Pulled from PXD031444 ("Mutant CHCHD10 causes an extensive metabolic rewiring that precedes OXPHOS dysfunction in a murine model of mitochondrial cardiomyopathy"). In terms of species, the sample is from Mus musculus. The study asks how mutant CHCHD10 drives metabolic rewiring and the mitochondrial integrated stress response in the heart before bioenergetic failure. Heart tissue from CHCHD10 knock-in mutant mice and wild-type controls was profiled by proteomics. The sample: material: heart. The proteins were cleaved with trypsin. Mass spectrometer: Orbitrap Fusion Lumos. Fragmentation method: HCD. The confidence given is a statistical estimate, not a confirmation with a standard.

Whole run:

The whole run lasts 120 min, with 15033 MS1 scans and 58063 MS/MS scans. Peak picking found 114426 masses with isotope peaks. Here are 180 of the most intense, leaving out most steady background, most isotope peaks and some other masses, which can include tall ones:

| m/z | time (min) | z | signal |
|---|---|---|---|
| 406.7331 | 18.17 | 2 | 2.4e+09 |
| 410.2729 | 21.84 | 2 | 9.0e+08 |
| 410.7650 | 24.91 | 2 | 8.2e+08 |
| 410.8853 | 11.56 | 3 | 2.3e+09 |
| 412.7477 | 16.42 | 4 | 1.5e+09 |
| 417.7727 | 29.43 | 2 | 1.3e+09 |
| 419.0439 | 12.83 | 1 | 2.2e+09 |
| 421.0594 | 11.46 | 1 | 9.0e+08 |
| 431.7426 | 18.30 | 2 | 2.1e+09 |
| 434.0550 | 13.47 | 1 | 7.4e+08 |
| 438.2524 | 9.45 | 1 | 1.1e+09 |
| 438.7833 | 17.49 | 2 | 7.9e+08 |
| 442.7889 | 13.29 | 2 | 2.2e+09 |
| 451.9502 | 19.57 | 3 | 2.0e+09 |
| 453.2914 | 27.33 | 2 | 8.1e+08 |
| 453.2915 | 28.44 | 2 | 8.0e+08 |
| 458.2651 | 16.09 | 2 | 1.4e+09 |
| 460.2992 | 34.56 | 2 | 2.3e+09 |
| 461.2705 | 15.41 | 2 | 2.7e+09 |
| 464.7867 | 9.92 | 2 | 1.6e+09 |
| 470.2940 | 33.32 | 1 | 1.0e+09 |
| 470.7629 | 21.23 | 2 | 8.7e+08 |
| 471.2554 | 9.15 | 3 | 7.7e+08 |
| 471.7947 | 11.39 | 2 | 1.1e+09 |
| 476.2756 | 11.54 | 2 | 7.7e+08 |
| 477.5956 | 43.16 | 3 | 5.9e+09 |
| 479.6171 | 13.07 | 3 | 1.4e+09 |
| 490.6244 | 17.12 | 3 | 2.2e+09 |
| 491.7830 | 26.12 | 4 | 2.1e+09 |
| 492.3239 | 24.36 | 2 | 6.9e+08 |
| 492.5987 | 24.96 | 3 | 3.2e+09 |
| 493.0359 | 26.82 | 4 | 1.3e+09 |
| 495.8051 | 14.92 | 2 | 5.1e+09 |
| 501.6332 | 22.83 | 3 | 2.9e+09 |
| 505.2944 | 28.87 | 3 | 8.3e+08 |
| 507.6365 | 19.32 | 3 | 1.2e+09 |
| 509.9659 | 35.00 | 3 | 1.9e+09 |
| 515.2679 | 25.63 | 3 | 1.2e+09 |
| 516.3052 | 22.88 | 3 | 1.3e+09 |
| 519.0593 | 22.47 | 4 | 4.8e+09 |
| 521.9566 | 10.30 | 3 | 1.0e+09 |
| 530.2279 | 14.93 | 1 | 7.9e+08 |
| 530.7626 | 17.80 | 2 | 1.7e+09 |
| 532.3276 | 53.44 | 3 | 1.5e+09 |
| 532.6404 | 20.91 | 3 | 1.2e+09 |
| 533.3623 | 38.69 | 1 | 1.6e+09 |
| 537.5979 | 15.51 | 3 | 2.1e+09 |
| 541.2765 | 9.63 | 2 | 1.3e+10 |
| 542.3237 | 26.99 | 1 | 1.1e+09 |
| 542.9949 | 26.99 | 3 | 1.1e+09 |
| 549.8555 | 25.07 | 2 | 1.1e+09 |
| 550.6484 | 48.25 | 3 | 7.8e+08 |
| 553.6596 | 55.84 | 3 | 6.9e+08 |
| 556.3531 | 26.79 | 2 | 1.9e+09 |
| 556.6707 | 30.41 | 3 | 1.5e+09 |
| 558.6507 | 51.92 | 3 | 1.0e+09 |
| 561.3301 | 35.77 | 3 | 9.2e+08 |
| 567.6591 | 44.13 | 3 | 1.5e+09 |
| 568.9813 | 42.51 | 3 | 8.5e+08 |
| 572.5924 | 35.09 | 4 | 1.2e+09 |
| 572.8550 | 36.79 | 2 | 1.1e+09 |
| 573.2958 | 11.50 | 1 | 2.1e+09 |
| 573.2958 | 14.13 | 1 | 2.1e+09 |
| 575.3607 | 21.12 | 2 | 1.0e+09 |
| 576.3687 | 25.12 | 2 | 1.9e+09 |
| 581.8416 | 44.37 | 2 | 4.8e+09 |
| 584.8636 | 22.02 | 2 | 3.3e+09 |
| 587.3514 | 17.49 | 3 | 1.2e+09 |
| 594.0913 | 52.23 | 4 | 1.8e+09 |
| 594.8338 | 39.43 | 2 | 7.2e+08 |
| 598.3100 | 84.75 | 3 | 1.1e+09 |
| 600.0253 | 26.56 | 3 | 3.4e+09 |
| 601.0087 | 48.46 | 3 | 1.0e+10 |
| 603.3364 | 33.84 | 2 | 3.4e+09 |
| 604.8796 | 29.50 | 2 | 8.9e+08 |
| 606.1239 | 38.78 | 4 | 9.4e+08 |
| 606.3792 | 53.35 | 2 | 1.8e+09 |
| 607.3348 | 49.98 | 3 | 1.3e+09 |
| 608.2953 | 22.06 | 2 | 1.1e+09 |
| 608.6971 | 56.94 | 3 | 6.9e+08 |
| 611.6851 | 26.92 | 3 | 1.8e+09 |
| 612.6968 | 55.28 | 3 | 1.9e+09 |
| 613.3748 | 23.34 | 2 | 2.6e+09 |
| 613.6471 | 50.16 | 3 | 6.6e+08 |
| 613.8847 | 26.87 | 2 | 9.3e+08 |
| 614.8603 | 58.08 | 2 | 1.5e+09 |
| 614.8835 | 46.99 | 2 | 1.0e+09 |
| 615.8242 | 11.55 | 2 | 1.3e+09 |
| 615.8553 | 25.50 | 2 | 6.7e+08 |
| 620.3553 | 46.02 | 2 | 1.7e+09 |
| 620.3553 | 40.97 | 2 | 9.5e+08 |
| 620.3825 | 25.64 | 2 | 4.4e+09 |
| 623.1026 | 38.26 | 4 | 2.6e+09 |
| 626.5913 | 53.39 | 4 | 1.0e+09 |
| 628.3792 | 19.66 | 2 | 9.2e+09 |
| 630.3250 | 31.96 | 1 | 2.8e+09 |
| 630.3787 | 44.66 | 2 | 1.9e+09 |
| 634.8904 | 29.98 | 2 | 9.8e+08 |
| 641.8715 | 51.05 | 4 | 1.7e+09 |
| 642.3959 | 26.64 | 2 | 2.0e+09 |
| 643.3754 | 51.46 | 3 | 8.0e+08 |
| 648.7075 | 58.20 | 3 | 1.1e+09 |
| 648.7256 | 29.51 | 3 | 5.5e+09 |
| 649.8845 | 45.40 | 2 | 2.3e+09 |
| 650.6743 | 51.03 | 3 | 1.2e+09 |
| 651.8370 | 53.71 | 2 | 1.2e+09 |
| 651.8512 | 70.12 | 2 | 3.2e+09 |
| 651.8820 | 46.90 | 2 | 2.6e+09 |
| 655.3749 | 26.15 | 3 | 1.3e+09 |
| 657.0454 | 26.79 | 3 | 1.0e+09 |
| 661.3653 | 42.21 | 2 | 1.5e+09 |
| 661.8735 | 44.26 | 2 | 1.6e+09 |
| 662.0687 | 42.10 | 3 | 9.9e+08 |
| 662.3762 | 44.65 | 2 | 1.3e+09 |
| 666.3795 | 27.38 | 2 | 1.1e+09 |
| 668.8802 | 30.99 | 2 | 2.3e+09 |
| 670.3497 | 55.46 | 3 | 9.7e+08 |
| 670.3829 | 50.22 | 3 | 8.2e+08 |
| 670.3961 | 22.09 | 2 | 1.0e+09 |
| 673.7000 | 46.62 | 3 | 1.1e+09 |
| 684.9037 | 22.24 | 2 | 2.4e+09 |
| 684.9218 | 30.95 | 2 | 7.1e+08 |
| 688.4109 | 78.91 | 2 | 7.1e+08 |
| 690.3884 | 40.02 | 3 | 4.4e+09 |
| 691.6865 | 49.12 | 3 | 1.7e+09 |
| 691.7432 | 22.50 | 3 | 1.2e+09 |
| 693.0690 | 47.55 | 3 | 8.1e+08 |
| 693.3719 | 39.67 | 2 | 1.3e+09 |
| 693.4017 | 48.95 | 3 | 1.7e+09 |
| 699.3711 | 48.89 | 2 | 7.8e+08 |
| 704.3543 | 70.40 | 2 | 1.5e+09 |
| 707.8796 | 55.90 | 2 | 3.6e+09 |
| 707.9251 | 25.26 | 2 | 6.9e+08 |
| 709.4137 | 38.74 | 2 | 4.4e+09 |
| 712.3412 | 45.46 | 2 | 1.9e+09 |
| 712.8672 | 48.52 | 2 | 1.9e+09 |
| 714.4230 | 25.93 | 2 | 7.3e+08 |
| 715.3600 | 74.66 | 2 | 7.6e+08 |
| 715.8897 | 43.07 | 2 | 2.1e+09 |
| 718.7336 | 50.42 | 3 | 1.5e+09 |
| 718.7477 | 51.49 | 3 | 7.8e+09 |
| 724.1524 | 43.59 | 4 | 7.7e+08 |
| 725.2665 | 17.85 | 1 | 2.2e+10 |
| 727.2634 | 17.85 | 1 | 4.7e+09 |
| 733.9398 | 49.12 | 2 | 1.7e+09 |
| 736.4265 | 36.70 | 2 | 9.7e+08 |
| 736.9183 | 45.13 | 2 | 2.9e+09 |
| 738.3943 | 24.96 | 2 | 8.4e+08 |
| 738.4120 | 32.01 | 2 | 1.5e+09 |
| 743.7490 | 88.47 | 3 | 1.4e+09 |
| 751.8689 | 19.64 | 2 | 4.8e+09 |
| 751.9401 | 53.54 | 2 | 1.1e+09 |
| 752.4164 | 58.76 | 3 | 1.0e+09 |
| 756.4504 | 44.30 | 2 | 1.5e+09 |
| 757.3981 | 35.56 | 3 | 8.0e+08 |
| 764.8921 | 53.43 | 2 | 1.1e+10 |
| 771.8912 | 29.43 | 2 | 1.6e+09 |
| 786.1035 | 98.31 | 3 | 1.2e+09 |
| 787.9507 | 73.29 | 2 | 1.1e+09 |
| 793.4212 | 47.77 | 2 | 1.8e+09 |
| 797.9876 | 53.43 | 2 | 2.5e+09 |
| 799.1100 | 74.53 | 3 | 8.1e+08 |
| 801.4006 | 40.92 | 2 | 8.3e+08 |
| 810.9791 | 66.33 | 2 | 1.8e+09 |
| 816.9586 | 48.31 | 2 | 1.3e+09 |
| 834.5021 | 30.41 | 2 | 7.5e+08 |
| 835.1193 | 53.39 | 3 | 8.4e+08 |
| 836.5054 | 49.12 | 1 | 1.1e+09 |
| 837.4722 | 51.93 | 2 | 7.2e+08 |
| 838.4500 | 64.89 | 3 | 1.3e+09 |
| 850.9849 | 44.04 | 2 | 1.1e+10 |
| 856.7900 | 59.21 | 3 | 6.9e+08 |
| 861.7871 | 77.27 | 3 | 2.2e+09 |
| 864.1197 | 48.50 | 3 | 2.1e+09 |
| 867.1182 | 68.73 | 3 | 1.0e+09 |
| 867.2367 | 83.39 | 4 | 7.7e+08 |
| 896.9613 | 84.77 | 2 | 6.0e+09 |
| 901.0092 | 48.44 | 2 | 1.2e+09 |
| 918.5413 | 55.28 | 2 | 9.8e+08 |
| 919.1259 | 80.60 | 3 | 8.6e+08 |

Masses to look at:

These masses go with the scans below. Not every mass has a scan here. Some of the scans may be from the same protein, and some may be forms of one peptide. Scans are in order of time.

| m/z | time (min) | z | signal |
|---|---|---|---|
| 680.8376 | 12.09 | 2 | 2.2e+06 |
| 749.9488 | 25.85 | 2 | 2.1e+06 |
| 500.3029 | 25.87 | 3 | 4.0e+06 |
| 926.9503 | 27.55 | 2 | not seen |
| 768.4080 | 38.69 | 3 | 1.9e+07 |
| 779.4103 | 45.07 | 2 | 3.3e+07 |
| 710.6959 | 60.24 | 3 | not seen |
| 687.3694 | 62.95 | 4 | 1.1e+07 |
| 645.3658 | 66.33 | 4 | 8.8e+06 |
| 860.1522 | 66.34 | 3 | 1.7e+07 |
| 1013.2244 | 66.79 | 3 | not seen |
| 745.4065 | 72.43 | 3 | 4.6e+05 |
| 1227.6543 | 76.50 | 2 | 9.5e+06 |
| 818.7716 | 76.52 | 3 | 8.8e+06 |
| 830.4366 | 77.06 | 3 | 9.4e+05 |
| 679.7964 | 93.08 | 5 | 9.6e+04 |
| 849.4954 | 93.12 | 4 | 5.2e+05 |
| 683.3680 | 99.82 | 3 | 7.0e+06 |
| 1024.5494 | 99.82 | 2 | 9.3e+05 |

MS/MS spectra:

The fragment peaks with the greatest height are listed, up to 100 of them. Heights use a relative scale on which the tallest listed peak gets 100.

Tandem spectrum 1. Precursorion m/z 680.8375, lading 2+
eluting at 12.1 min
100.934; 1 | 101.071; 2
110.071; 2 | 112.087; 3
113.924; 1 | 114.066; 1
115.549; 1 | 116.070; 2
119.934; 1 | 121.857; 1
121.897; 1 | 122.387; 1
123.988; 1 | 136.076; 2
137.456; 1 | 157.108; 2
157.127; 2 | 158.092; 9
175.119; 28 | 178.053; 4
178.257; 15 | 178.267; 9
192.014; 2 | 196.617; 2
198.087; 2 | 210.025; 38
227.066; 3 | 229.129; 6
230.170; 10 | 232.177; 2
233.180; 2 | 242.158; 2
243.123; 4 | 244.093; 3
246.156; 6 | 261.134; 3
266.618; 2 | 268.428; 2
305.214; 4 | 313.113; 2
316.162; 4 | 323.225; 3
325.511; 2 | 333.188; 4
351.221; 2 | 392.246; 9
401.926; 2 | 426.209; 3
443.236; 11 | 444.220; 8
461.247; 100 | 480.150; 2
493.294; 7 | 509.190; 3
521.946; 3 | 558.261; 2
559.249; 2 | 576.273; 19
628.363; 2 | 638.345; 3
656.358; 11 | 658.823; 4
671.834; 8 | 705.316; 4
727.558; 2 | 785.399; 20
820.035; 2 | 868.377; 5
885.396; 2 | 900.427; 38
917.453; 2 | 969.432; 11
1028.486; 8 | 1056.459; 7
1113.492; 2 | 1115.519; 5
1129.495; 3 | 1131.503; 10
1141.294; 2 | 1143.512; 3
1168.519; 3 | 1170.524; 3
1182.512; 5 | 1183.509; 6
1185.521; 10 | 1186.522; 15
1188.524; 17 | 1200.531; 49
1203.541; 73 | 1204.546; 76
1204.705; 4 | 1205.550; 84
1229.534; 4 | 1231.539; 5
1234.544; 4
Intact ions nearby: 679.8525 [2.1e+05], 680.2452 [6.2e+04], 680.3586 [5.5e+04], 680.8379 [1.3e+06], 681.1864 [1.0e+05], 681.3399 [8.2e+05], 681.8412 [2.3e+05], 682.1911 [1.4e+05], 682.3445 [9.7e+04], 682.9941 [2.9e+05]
Proposed peptide: (+304.21)-STYEDQSAR - firm, 99%
From: Small ribosomal subunit protein mS39 (Ptcd3, Q14C51)
Fragment annotation:
  175.119 y1
  246.156 y2
  333.188 y3
  461.247 y4
  576.273 y5
  705.316 y6
  868.377 y7
  969.432 y8
  392.246 b1
  493.294 b2
  656.358 b3
  785.399 b4
  900.427 b5
  1028.486 b6
  1115.519 b7
  157.108 y1-H2O
  158.092 y1-NH3
  229.129 y2-NH3
  316.162 y3-NH3
  443.236 y4-H2O
  444.220 y4-NH3
  558.261 y5-H2O
  559.249 y5-NH3
  638.345 b3-H2O
  628.363 a3
  671.834 precursor-H2O++
  509.190 int(TYED)
  101.071 imm(Q)
  112.087 imm(R-NH3)
  136.076 imm(Y)
  305.214 tag ion

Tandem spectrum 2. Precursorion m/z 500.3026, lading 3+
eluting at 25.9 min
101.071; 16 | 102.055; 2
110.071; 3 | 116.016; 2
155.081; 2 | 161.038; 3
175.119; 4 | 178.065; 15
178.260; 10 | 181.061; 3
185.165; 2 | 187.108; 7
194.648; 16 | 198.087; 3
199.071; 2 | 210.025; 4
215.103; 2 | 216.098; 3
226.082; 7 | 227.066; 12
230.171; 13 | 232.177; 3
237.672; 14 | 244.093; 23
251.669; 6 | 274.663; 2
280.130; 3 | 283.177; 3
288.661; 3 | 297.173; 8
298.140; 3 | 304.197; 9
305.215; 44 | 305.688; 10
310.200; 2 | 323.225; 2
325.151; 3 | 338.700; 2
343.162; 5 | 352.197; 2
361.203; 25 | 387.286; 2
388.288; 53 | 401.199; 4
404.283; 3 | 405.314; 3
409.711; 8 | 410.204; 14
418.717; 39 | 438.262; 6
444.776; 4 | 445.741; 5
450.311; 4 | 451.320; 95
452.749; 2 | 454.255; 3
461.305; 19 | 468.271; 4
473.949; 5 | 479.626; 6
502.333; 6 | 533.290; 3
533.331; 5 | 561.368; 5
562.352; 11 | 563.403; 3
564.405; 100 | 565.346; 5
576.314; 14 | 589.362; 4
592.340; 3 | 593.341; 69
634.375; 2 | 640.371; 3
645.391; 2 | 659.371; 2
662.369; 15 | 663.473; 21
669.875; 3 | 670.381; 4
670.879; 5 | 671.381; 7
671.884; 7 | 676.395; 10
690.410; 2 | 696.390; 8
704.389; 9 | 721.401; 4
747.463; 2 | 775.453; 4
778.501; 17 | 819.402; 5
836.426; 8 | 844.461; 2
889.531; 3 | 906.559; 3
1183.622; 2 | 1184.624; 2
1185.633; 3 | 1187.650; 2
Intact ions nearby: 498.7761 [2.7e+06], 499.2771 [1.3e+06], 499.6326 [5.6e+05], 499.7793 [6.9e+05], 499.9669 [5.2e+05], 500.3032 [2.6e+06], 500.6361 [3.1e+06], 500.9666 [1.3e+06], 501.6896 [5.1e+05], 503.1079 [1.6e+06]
Proposed peptide: C(+57.02)K(+304.21)QDVLK(+304.21) - good, 95%
From: Protein kinase C and casein kinase substrate in neurons protein 2 (Pacsin2, Q9WVE8)
Fragment annotation:
  451.320 y1
  564.405 y2
  663.473 y3
  778.501 y4
  906.559 y5
  593.341 b2
  297.173 b2++
  721.401 b3
  361.203 b3++
  836.426 b4
  418.717 b4++
  889.531 y5-NH3
  444.776 y5-H2O++
  576.314 b2-NH3
  288.661 b2-NH3++
  352.197 b3-H2O++
  819.402 b4-NH3
  409.711 b4-H2O++
  410.204 b4-NH3++
  565.346 a2
  187.108 int(DV-CO)
  215.103 int(DV)
  216.098 int(QD-CO)
  244.093 int(QD)
  343.162 int(QDV)
  561.368 int(K(+304.21)Q)
  676.395 int(K(+304.21)QD)
  101.071 imm(Q)
  305.215 tag ion

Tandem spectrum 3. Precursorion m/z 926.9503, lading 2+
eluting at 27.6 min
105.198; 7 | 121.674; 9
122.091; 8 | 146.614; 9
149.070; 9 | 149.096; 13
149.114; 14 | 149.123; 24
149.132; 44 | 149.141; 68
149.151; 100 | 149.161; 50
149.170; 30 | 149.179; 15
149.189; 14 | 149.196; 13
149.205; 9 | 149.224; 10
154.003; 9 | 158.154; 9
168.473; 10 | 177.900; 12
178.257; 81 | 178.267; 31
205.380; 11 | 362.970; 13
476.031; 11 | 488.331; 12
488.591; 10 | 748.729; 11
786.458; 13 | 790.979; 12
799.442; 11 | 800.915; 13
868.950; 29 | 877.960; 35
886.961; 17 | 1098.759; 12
Proposed peptide: unknown

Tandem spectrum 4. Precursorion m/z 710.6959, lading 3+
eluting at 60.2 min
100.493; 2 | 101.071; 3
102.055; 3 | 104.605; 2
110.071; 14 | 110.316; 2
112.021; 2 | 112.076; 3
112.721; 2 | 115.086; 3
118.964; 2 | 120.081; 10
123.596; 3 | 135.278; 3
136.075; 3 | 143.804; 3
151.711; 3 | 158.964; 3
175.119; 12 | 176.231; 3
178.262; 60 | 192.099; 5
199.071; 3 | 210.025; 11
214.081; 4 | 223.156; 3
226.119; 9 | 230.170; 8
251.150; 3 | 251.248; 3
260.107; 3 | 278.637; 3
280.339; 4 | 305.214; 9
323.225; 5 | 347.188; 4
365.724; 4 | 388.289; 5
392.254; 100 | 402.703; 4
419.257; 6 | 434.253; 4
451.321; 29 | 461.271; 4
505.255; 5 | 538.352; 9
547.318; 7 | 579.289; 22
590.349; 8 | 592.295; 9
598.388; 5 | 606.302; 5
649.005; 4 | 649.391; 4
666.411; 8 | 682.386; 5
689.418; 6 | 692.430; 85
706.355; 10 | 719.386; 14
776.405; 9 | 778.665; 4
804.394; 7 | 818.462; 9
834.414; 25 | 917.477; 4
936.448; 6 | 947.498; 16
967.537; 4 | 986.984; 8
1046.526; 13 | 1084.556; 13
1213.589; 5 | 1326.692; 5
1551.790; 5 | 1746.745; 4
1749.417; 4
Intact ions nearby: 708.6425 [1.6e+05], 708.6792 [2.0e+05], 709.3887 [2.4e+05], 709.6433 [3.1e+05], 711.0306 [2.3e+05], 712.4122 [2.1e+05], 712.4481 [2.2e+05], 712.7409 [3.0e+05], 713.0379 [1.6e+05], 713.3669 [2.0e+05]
Proposed peptide: (+304.21)-NC(+57.02)PQLEHLDLTGC(+57.02)LR - firm, 99%
From: F-box/LRR-repeat protein 15 (Fbxl15, Q91W61)
Fragment annotation:
  175.119 y1
  505.255 y4
  606.302 y5
  719.386 y6
  834.414 y7
  947.498 y8
  1084.556 y9
  1213.589 y10
  1326.692 y11
  1551.790 y13
  776.405 y13++
  419.257 b1
  579.289 b2
  804.394 b4
  917.477 b5
  1046.526 b6
  592.295 b7++
  706.355 b9++
  101.071 imm(Q)
  102.055 imm(E)
  110.071 imm(H)
  305.214 tag ion

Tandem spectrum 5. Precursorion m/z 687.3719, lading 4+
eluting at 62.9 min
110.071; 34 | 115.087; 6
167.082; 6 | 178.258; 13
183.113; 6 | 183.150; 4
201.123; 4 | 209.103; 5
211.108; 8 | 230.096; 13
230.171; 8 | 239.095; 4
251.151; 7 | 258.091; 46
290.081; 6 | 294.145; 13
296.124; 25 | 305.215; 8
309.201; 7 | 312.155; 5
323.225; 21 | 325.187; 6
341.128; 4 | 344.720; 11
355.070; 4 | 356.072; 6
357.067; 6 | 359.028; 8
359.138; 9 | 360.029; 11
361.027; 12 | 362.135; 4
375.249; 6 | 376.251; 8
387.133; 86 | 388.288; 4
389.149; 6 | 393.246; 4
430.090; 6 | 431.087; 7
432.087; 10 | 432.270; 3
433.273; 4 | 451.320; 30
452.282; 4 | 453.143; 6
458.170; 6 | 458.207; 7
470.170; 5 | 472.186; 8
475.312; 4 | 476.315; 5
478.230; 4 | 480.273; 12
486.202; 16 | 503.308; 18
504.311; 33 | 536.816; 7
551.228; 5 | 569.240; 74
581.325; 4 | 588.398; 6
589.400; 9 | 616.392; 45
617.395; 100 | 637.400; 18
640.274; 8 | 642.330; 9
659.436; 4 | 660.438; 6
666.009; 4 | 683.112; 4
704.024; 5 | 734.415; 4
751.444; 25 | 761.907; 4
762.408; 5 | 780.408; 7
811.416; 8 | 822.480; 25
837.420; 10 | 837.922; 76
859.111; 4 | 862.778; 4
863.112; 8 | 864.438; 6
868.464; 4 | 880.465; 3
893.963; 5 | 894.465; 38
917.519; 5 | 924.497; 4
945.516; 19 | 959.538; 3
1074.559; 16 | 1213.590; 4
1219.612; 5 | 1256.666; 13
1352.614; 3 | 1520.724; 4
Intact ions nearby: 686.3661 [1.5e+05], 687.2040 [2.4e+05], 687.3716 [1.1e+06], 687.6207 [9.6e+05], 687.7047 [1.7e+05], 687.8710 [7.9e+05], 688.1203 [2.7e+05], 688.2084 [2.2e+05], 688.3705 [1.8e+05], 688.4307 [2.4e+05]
Proposed peptide: unknown

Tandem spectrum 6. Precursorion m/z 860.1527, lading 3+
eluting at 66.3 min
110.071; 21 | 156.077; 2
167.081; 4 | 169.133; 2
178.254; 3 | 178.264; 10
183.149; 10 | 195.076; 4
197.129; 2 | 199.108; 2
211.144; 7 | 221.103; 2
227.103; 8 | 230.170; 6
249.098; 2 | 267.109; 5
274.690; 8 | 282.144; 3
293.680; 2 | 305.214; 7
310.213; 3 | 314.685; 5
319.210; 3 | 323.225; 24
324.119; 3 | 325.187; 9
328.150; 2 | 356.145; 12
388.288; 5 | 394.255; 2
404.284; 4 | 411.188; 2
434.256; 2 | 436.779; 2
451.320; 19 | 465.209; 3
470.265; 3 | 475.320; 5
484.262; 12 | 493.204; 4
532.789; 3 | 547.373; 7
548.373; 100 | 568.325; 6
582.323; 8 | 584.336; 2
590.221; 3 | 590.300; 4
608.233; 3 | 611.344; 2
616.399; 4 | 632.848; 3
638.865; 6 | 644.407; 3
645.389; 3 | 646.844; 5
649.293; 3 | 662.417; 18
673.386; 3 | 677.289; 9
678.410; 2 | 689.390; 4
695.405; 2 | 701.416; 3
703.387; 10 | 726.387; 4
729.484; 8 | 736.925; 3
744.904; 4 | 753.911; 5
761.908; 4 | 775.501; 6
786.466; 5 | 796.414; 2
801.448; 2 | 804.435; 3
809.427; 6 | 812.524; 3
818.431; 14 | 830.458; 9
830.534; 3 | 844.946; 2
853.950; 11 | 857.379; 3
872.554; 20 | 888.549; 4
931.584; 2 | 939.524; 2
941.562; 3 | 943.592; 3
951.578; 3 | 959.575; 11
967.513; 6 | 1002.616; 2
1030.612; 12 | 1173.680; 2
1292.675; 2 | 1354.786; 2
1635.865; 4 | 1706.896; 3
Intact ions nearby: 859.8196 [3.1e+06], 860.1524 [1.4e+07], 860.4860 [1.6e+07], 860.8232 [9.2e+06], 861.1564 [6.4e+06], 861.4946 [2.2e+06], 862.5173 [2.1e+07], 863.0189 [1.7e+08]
Proposed peptide: (+304.21)-VAPEEHPDLLTEAPLNPK(+304.21) - fair, 75%
Fragment annotation:
  451.320 y1
  548.373 y2
  274.690 y2++
  662.417 y3
  775.501 y4
  872.554 y5
  436.779 y5++
  943.592 y6
  1173.680 y8
  939.524 y14++
  404.284 b1
  475.320 b2
  701.416 b4
  830.458 b5
  967.513 b6
  484.262 b6++
  532.789 b7++
  590.300 b8++
  1292.675 b9
  646.844 b9++
  703.387 b10++
  753.911 b11++
  1635.865 b12
  818.431 b12++
  1706.896 b13
  853.950 b13++
  644.407 y3-H2O
  645.389 y3-NH3
  744.904 b11-H2O++
  809.427 b12-H2O++
  844.946 b13-H2O++
  183.149 int(PL-CO)
  199.108 int(PE-CO)
  211.144 int(PL)
  227.103 int(PE)
  249.098 int(EH-H2O)
  267.109 int(EH)
  325.187 int(PLN)
  356.145 int(PEE)
  493.204 int(PEEH)
  110.071 imm(H)
  305.214 tag ion

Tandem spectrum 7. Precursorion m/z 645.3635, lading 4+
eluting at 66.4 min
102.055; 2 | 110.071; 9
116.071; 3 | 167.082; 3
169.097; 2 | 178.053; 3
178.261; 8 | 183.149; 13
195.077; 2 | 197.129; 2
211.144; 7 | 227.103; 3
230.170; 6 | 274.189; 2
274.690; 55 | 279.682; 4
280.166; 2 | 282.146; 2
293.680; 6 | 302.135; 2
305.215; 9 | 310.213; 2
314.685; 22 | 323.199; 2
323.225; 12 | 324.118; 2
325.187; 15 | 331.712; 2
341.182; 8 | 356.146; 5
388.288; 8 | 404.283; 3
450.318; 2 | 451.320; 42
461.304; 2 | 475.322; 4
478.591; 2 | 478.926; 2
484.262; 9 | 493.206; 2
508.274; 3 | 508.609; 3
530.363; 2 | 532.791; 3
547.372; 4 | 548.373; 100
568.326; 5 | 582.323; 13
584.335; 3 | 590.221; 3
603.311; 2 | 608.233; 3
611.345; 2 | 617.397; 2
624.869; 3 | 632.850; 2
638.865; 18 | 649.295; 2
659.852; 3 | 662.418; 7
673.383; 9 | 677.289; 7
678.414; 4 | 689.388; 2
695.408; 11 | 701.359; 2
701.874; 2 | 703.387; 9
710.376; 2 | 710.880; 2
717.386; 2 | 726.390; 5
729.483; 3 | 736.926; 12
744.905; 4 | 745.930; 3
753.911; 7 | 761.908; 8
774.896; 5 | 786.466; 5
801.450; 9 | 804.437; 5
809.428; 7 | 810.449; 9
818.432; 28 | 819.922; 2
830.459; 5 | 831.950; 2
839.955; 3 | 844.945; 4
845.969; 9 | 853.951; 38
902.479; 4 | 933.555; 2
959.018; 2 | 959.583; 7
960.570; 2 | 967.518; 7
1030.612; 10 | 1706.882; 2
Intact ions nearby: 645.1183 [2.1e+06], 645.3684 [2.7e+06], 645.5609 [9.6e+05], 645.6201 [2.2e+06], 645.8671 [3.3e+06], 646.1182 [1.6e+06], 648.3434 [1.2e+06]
Proposed peptide: (+304.21)-VAPEEHPDLLTEAPLNPK(+304.21) - fair, 75%
Fragment annotation:
  451.320 y1
  548.373 y2
  274.690 y2++
  662.418 y3
  331.712 y3++
  404.283 b1
  475.322 b2
  830.459 b5
  967.518 b6
  484.262 b6++
  532.791 b7++
  703.387 b10++
  753.911 b11++
  818.432 b12++
  1706.882 b13
  853.951 b13++
  902.479 b14++
  959.018 b15++
  530.363 y2-H2O
  323.199 y3-NH3++
  744.905 b11-H2O++
  809.428 b12-H2O++
  844.945 b13-H2O++
  169.097 int(AP)
  183.149 int(PL-CO)
  211.144 int(PL)
  227.103 int(PE)
  302.135 int(TEA)
  325.187 int(PLN)
  356.146 int(PEE)
  493.206 int(PEEH)
  102.055 imm(E)
  110.071 imm(H)
  305.215 tag ion

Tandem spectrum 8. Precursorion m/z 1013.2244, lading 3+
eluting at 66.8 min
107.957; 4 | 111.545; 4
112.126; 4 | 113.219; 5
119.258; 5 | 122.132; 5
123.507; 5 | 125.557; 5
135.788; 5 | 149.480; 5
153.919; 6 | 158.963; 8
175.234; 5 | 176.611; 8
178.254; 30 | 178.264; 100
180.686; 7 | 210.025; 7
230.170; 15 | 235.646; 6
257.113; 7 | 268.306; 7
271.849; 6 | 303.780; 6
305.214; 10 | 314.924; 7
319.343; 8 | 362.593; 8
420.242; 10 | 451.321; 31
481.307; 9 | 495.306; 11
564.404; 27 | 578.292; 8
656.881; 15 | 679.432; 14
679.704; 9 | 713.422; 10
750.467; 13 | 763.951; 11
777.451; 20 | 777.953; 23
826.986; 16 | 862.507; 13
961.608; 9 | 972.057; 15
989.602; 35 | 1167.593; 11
Proposed peptide: (+304.21)-DK(+304.21)HPPELQVAFADC(+57.02)AADIK(+304.21) - firm, 99%
From: Small ribosomal subunit protein mS39 (Ptcd3, Q14C51)
Fragment annotation:
  451.321 y1
  564.404 y2
  679.432 y3
  750.467 y4
  1167.593 y8
  420.242 b1
  989.602 b3
  495.306 b3++
  656.881 b6++
  713.422 b7++
  777.451 b8++
  826.986 b9++
  862.507 b10++
  961.608 a3
  305.214 tag ion
  777.953 b8++ isotope

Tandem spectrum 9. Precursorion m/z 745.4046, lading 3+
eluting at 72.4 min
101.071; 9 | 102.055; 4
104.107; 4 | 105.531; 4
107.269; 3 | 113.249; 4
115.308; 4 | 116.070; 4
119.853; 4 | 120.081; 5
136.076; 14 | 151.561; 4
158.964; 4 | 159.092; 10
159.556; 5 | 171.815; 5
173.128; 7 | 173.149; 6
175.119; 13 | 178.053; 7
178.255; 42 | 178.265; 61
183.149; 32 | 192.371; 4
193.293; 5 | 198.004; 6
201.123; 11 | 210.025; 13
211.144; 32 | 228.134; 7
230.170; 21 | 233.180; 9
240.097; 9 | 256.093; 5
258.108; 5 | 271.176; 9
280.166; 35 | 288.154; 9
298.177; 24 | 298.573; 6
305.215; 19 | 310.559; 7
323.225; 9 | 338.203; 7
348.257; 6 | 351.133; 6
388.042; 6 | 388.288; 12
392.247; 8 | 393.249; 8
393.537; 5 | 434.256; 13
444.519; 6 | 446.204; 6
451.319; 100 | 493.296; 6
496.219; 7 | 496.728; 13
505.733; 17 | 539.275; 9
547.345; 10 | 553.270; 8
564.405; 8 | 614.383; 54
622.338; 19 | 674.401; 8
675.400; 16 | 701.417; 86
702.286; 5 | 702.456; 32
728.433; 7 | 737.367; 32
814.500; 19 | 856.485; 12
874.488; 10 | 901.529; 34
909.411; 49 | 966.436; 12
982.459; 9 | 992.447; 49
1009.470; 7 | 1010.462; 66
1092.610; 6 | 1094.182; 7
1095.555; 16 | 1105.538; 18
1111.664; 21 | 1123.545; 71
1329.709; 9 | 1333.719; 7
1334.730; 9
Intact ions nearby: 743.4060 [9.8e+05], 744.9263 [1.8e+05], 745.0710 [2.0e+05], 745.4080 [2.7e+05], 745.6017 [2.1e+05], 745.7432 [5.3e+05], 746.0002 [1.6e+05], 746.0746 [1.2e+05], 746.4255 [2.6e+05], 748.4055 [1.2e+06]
Proposed peptide: (+304.21)-STEDGDTLPLSLSYK(+304.21) - firm, 99%
From: Diphosphomevalonate decarboxylase (Mvd, Q99JF5)
Fragment annotation:
  451.319 y1
  614.383 y2
  701.417 y3
  814.500 y4
  901.529 y5
  1111.664 y7
  392.247 b1
  493.296 b2
  622.338 b3
  737.367 b4
  909.411 b6
  1010.462 b7
  1123.545 b8
  992.447 b7-H2O
  1105.538 b8-H2O
  982.459 a7
  1095.555 a8
  173.128 int(LS-CO)
  183.149 int(LP-CO)
  201.123 int(LS)
  211.144 int(LP)
  280.166 int(PLS-H2O)
  288.154 int(SLS)
  298.177 int(PLS)
  102.055 imm(E)
  136.076 imm(Y)
  305.215 tag ion

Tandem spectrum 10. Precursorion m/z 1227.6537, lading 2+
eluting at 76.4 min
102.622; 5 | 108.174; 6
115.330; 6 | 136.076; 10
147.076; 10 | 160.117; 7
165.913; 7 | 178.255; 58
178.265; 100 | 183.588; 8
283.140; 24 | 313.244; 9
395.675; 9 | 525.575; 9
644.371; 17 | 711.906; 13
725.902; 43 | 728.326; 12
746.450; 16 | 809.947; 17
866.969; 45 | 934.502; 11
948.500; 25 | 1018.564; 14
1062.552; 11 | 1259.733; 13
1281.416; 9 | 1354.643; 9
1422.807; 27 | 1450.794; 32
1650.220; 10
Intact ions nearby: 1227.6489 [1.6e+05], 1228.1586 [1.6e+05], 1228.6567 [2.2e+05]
Proposed peptide: (+304.21)-GRLDSGQVGLYPANYVEAIQ - good, 90%
From: Protein kinase C and casein kinase substrate in neurons protein 2 (Pacsin2, Q9WVE8)
Fragment annotation:
  147.076 y1
  746.450 b4
  1018.564 b7
  644.371 b10++
  1450.794 b11
  725.902 b11++
  809.947 b13++
  866.969 b14++
  948.500 b15++
  1062.552 b17++
  1422.807 a11
  283.140 int(PAN)
  136.076 imm(Y)

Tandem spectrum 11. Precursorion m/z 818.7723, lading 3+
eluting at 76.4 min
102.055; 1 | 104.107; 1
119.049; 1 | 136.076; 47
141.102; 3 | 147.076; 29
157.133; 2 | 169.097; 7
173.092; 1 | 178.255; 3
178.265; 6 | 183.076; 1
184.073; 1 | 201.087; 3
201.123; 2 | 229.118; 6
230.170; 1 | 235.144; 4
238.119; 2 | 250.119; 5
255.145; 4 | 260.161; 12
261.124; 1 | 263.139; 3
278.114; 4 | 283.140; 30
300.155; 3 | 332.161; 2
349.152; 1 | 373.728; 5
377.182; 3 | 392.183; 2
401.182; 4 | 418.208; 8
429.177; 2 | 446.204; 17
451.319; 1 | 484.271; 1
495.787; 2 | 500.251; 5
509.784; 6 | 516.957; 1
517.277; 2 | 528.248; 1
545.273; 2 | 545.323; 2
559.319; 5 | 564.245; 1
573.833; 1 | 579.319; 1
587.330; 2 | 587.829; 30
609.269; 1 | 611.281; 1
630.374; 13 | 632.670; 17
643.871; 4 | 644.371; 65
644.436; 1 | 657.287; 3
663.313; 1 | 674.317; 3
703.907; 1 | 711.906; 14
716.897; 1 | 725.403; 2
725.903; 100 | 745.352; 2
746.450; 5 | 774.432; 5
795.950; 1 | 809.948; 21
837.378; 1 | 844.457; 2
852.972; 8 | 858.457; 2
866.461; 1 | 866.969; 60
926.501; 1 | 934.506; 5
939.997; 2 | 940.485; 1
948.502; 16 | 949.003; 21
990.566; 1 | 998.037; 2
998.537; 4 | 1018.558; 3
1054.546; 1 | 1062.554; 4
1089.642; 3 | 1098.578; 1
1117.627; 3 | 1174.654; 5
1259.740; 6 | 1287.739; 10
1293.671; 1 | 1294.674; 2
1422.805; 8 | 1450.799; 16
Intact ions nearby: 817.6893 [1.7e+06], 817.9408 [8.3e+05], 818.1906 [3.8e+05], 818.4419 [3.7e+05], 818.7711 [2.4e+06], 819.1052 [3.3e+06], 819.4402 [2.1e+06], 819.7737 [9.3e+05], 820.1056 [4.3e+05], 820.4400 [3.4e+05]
Same neutral mass as scan 10, at another charge and at about the same time. Shared peaks include scan 10's b10++, b11, b11++, b13++, b14++, b15++, b17++ and y1.
Proposed peptide: (+304.21)-GRLDSGQVGLYPANYVEAIQ - firm, 99%
From: Protein kinase C and casein kinase substrate in neurons protein 2 (Pacsin2, Q9WVE8)
Fragment annotation:
  147.076 y1
  260.161 y2
  746.450 b4
  373.728 b4++
  1018.558 b7
  509.784 b7++
  1117.627 b8
  1174.654 b9
  587.829 b9++
  1287.739 b10
  644.371 b10++
  1450.799 b11
  725.903 b11++
  774.432 b12++
  809.948 b13++
  866.969 b14++
  948.502 b15++
  998.037 b16++
  1062.554 b17++
  579.319 b9-NH3++
  716.897 b11-H2O++
  858.457 b14-NH3++
  939.997 b15-NH3++
  990.566 a7
  1089.642 a8
  1259.740 a10
  1422.805 a11
  141.102 int(PA-CO)
  169.097 int(PA)
  173.092 int(EA-CO)
  183.076 int(EA-H2O)
  201.087 int(EA)
  201.123 int(LD-CO)
  229.118 int(LD)
  235.144 int(YV-CO)
  250.119 int(NY-CO)
  261.124 int(YP)
  263.139 int(YV)
  278.114 int(NY)
  283.140 int(PAN)
  300.155 int(VEA)
  332.161 int(YPA)
  349.152 int(ANY)
  377.182 int(NYV)
  392.183 int(YVE)
  446.204 int(YPAN)
  545.273 int(PANYV)
  674.317 int(PANYVE)
  102.055 imm(E)
  136.076 imm(Y)
  949.003 b15++ isotope
  998.537 b16++ isotope

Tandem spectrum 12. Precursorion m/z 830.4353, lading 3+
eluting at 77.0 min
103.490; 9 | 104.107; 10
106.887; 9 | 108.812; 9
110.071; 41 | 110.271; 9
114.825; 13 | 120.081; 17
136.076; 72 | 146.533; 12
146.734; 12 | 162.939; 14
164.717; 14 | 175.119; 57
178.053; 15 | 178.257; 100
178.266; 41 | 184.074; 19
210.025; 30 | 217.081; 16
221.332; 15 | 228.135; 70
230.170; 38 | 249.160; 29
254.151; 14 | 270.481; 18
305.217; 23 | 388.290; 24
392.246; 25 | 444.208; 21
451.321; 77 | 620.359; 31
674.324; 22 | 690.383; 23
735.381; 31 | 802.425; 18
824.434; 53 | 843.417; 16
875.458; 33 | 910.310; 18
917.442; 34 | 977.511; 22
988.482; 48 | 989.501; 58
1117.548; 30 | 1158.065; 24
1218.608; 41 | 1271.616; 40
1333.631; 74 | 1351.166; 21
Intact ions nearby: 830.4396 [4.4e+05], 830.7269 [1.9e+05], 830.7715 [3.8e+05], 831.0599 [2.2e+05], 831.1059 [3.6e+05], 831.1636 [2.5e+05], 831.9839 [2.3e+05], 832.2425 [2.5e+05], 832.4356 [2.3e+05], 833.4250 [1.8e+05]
Proposed peptide: no peptide assigned

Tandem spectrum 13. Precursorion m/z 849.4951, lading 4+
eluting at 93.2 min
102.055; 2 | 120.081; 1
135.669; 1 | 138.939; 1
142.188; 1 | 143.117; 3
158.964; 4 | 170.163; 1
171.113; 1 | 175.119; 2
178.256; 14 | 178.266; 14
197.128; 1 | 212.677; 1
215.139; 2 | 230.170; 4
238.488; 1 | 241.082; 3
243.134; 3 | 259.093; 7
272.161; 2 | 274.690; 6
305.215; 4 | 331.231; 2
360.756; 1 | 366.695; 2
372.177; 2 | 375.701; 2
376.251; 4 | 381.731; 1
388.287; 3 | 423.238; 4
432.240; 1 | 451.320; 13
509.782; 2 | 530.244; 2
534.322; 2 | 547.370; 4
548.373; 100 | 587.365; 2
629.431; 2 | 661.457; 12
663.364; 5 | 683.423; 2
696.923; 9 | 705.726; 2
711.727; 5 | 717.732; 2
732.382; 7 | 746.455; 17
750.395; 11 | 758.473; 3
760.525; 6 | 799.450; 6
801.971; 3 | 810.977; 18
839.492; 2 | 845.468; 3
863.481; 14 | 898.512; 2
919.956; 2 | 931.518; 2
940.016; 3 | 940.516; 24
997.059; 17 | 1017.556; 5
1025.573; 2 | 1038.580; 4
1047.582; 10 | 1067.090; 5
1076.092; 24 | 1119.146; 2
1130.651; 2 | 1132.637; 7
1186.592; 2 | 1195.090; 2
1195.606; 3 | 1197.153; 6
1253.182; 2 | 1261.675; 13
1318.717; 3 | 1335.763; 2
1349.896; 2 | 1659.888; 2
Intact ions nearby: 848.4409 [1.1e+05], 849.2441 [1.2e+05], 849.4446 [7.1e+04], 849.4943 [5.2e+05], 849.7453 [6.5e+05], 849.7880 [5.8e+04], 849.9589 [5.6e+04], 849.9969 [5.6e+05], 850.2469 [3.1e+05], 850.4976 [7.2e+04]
Proposed peptide: (+304.21)-AGTESLPK(+304.21)VEGSDITGIEEIVIPK(+304.21) - firm, 99%
From: Small ribosomal subunit protein mS39 (Ptcd3, Q14C51)
Fragment annotation:
  451.320 y1
  548.373 y2
  274.690 y2++
  661.457 y3
  331.231 y3++
  760.525 y4
  758.473 y11++
  376.251 b1
  534.322 b3
  663.364 b4
  750.395 b5
  863.481 b6
  696.923 b8++
  746.455 b9++
  810.977 b10++
  839.492 b11++
  940.516 b13++
  997.059 b14++
  1047.582 b15++
  1076.092 b16++
  1132.637 b17++
  1197.153 b18++
  1261.675 b19++
  732.382 b5-H2O
  845.468 b6-H2O
  801.971 b10-H2O++
  931.518 b13-H2O++
  1038.580 b15-H2O++
  1067.090 b16-H2O++
  143.117 int(GI-CO)
  171.113 int(GI)
  197.128 int(IT-H2O)
  215.139 int(IT)
  241.082 int(EE-H2O)
  243.134 int(IE)
  259.093 int(EE)
  272.161 int(ITG)
  372.177 int(IEE)
  629.431 int(PK(+304.21)V)
  102.055 imm(E)
  305.215 tag ion

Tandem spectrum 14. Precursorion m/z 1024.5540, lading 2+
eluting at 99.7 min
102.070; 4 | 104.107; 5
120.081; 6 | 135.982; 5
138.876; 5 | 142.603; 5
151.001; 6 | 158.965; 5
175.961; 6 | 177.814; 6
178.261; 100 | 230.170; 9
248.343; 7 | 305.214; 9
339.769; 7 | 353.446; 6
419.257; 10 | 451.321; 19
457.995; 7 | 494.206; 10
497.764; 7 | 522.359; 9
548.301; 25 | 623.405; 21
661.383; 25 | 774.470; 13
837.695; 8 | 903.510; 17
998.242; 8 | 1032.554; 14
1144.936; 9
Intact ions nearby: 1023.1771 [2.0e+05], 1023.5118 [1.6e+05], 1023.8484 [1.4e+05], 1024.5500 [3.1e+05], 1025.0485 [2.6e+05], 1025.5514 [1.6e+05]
Proposed peptide: (+304.21)-NELLEEFMDTAK(+304.21) - good, 90%
From: Small ribosomal subunit protein mS39 (Ptcd3, Q14C51)
Fragment annotation:
  451.321 y1
  522.359 y2
  623.405 y3
  419.257 b1
  548.301 b2
  661.383 b3
  774.470 b4
  903.510 b5
  1032.554 b6
  120.081 imm(F)
  305.214 tag ion

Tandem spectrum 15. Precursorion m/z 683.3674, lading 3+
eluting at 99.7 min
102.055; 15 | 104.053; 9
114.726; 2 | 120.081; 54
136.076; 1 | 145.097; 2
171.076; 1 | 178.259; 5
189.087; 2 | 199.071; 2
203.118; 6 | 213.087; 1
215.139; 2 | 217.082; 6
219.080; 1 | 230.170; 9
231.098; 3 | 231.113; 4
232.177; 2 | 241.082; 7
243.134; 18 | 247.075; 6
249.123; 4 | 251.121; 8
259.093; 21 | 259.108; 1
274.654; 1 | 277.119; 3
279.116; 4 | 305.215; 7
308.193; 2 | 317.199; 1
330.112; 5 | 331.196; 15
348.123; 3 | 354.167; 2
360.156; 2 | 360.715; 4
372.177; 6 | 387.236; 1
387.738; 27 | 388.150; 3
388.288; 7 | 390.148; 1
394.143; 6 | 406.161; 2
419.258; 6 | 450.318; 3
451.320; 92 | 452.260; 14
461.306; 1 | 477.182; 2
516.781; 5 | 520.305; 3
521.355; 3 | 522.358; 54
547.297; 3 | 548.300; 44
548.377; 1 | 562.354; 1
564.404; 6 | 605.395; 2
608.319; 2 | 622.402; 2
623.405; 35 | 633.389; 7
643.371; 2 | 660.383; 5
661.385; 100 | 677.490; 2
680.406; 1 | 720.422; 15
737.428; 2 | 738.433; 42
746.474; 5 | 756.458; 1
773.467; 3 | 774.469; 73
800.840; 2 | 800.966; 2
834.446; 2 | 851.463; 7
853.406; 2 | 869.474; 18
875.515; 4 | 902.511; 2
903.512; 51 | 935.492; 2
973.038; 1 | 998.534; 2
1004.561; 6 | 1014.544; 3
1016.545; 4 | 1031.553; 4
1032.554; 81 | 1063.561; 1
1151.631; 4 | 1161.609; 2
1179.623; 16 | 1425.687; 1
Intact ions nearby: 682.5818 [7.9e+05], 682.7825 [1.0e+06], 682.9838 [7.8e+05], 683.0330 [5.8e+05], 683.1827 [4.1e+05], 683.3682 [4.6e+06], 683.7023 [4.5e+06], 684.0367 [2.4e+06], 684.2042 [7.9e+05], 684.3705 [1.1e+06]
The same neutral mass as scan 14, in a different charge state and at about the same time. Recurring here: that scan's b2, b3, b4, b5, b6, y1, y2 and y3.
Proposed peptide: (+304.21)-NELLEEFMDTAK(+304.21) - firm, 99%
From: Small ribosomal subunit protein mS39 (Ptcd3, Q14C51)
Fragment annotation:
  451.320 y1
  522.358 y2
  623.405 y3
  738.433 y4
  869.474 y5
  1016.545 y6
  419.258 b1
  548.300 b2
  661.385 b3
  774.469 b4
  903.512 b5
  1032.554 b6
  1179.623 b7
  1425.687 b9
  605.395 y3-H2O
  720.422 y4-H2O
  360.715 y4-H2O++
  851.463 y5-H2O
  998.534 y6-H2O
  643.371 b3-H2O
  756.458 b4-H2O
  1014.544 b6-H2O
  1161.609 b7-H2O
  520.305 a2
  633.389 a3
  746.474 a4
  875.515 a5
  1004.561 a6
  1151.631 a7
  189.087 int(DT-CO)
  199.071 int(DT-H2O)
  215.139 int(EL-CO)
  217.082 int(DT)
  219.080 int(MD-CO)
  231.098 int(EE-CO)
  241.082 int(EE-H2O)
  243.134 int(EL)
  247.075 int(MD)
  249.123 int(EF-CO)
  251.121 int(FM-CO)
  259.093 int(EE)
  259.108 int(EF-H2O)
  277.119 int(EF)
  279.116 int(FM)
  330.112 int(MDT-H2O)
  348.123 int(MDT)
  354.167 int(LEE-H2O)
  372.177 int(LEE)
  388.150 int(EEF-H2O)
  394.143 int(FMD)
  406.161 int(EEF)
  102.055 imm(E)
  104.053 imm(M)
  120.081 imm(F)
  305.215 tag ion

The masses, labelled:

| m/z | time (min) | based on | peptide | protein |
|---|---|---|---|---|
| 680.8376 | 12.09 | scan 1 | (+304.21)-STYEDQSAR | Ptcd3 |
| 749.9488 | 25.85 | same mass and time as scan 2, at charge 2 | C(+57.02)K(+304.21)QDVLK(+304.21) | Pacsin2 |
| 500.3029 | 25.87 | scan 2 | C(+57.02)K(+304.21)QDVLK(+304.21) | Pacsin2 |
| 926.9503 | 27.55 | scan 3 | no label | - |
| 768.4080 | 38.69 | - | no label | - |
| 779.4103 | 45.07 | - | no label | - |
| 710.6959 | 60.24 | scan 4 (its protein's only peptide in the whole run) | (+304.21)-NC(+57.02)PQLEHLDLTGC(+57.02)LR | Fbxl15 (rests on one peptide) |
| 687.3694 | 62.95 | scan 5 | no label | - |
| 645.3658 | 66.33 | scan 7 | (+304.21)-VAPEEHPDLLTEAPLNPK(+304.21) (uncertain) | - |
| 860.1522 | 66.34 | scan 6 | (+304.21)-VAPEEHPDLLTEAPLNPK(+304.21) (uncertain) | - |
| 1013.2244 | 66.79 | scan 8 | (+304.21)-DK(+304.21)HPPELQVAFADC(+57.02)AADIK(+304.21) | Ptcd3 |
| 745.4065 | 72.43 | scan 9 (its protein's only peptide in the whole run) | (+304.21)-STEDGDTLPLSLSYK(+304.21) | Mvd (rests on one peptide) |
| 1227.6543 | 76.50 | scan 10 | (+304.21)-GRLDSGQVGLYPANYVEAIQ | Pacsin2 |
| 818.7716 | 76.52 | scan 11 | (+304.21)-GRLDSGQVGLYPANYVEAIQ | Pacsin2 |
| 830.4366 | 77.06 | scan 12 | no label | - |
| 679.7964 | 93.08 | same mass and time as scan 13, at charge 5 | (+304.21)-AGTESLPK(+304.21)VEGSDITGIEEIVIPK(+304.21) | Ptcd3 |
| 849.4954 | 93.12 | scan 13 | (+304.21)-AGTESLPK(+304.21)VEGSDITGIEEIVIPK(+304.21) | Ptcd3 |
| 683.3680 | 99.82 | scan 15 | (+304.21)-NELLEEFMDTAK(+304.21) | Ptcd3 |
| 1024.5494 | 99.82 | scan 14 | (+304.21)-NELLEEFMDTAK(+304.21) | Ptcd3 |

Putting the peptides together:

- Scans 1, 8, 13, 14 and 15: 4 peptides of Small ribosomal subunit protein mS39 (Ptcd3, Q14C51). These scans cover residues 39-62, 538-565 and 608-619 of its 685 residues.
- Scans 2, 10 and 11: 2 peptides of Protein kinase C and casein kinase substrate in neurons protein 2 (Pacsin2, Q9WVE8). These scans cover residues 197-203 and 467-486 of its 486 residues.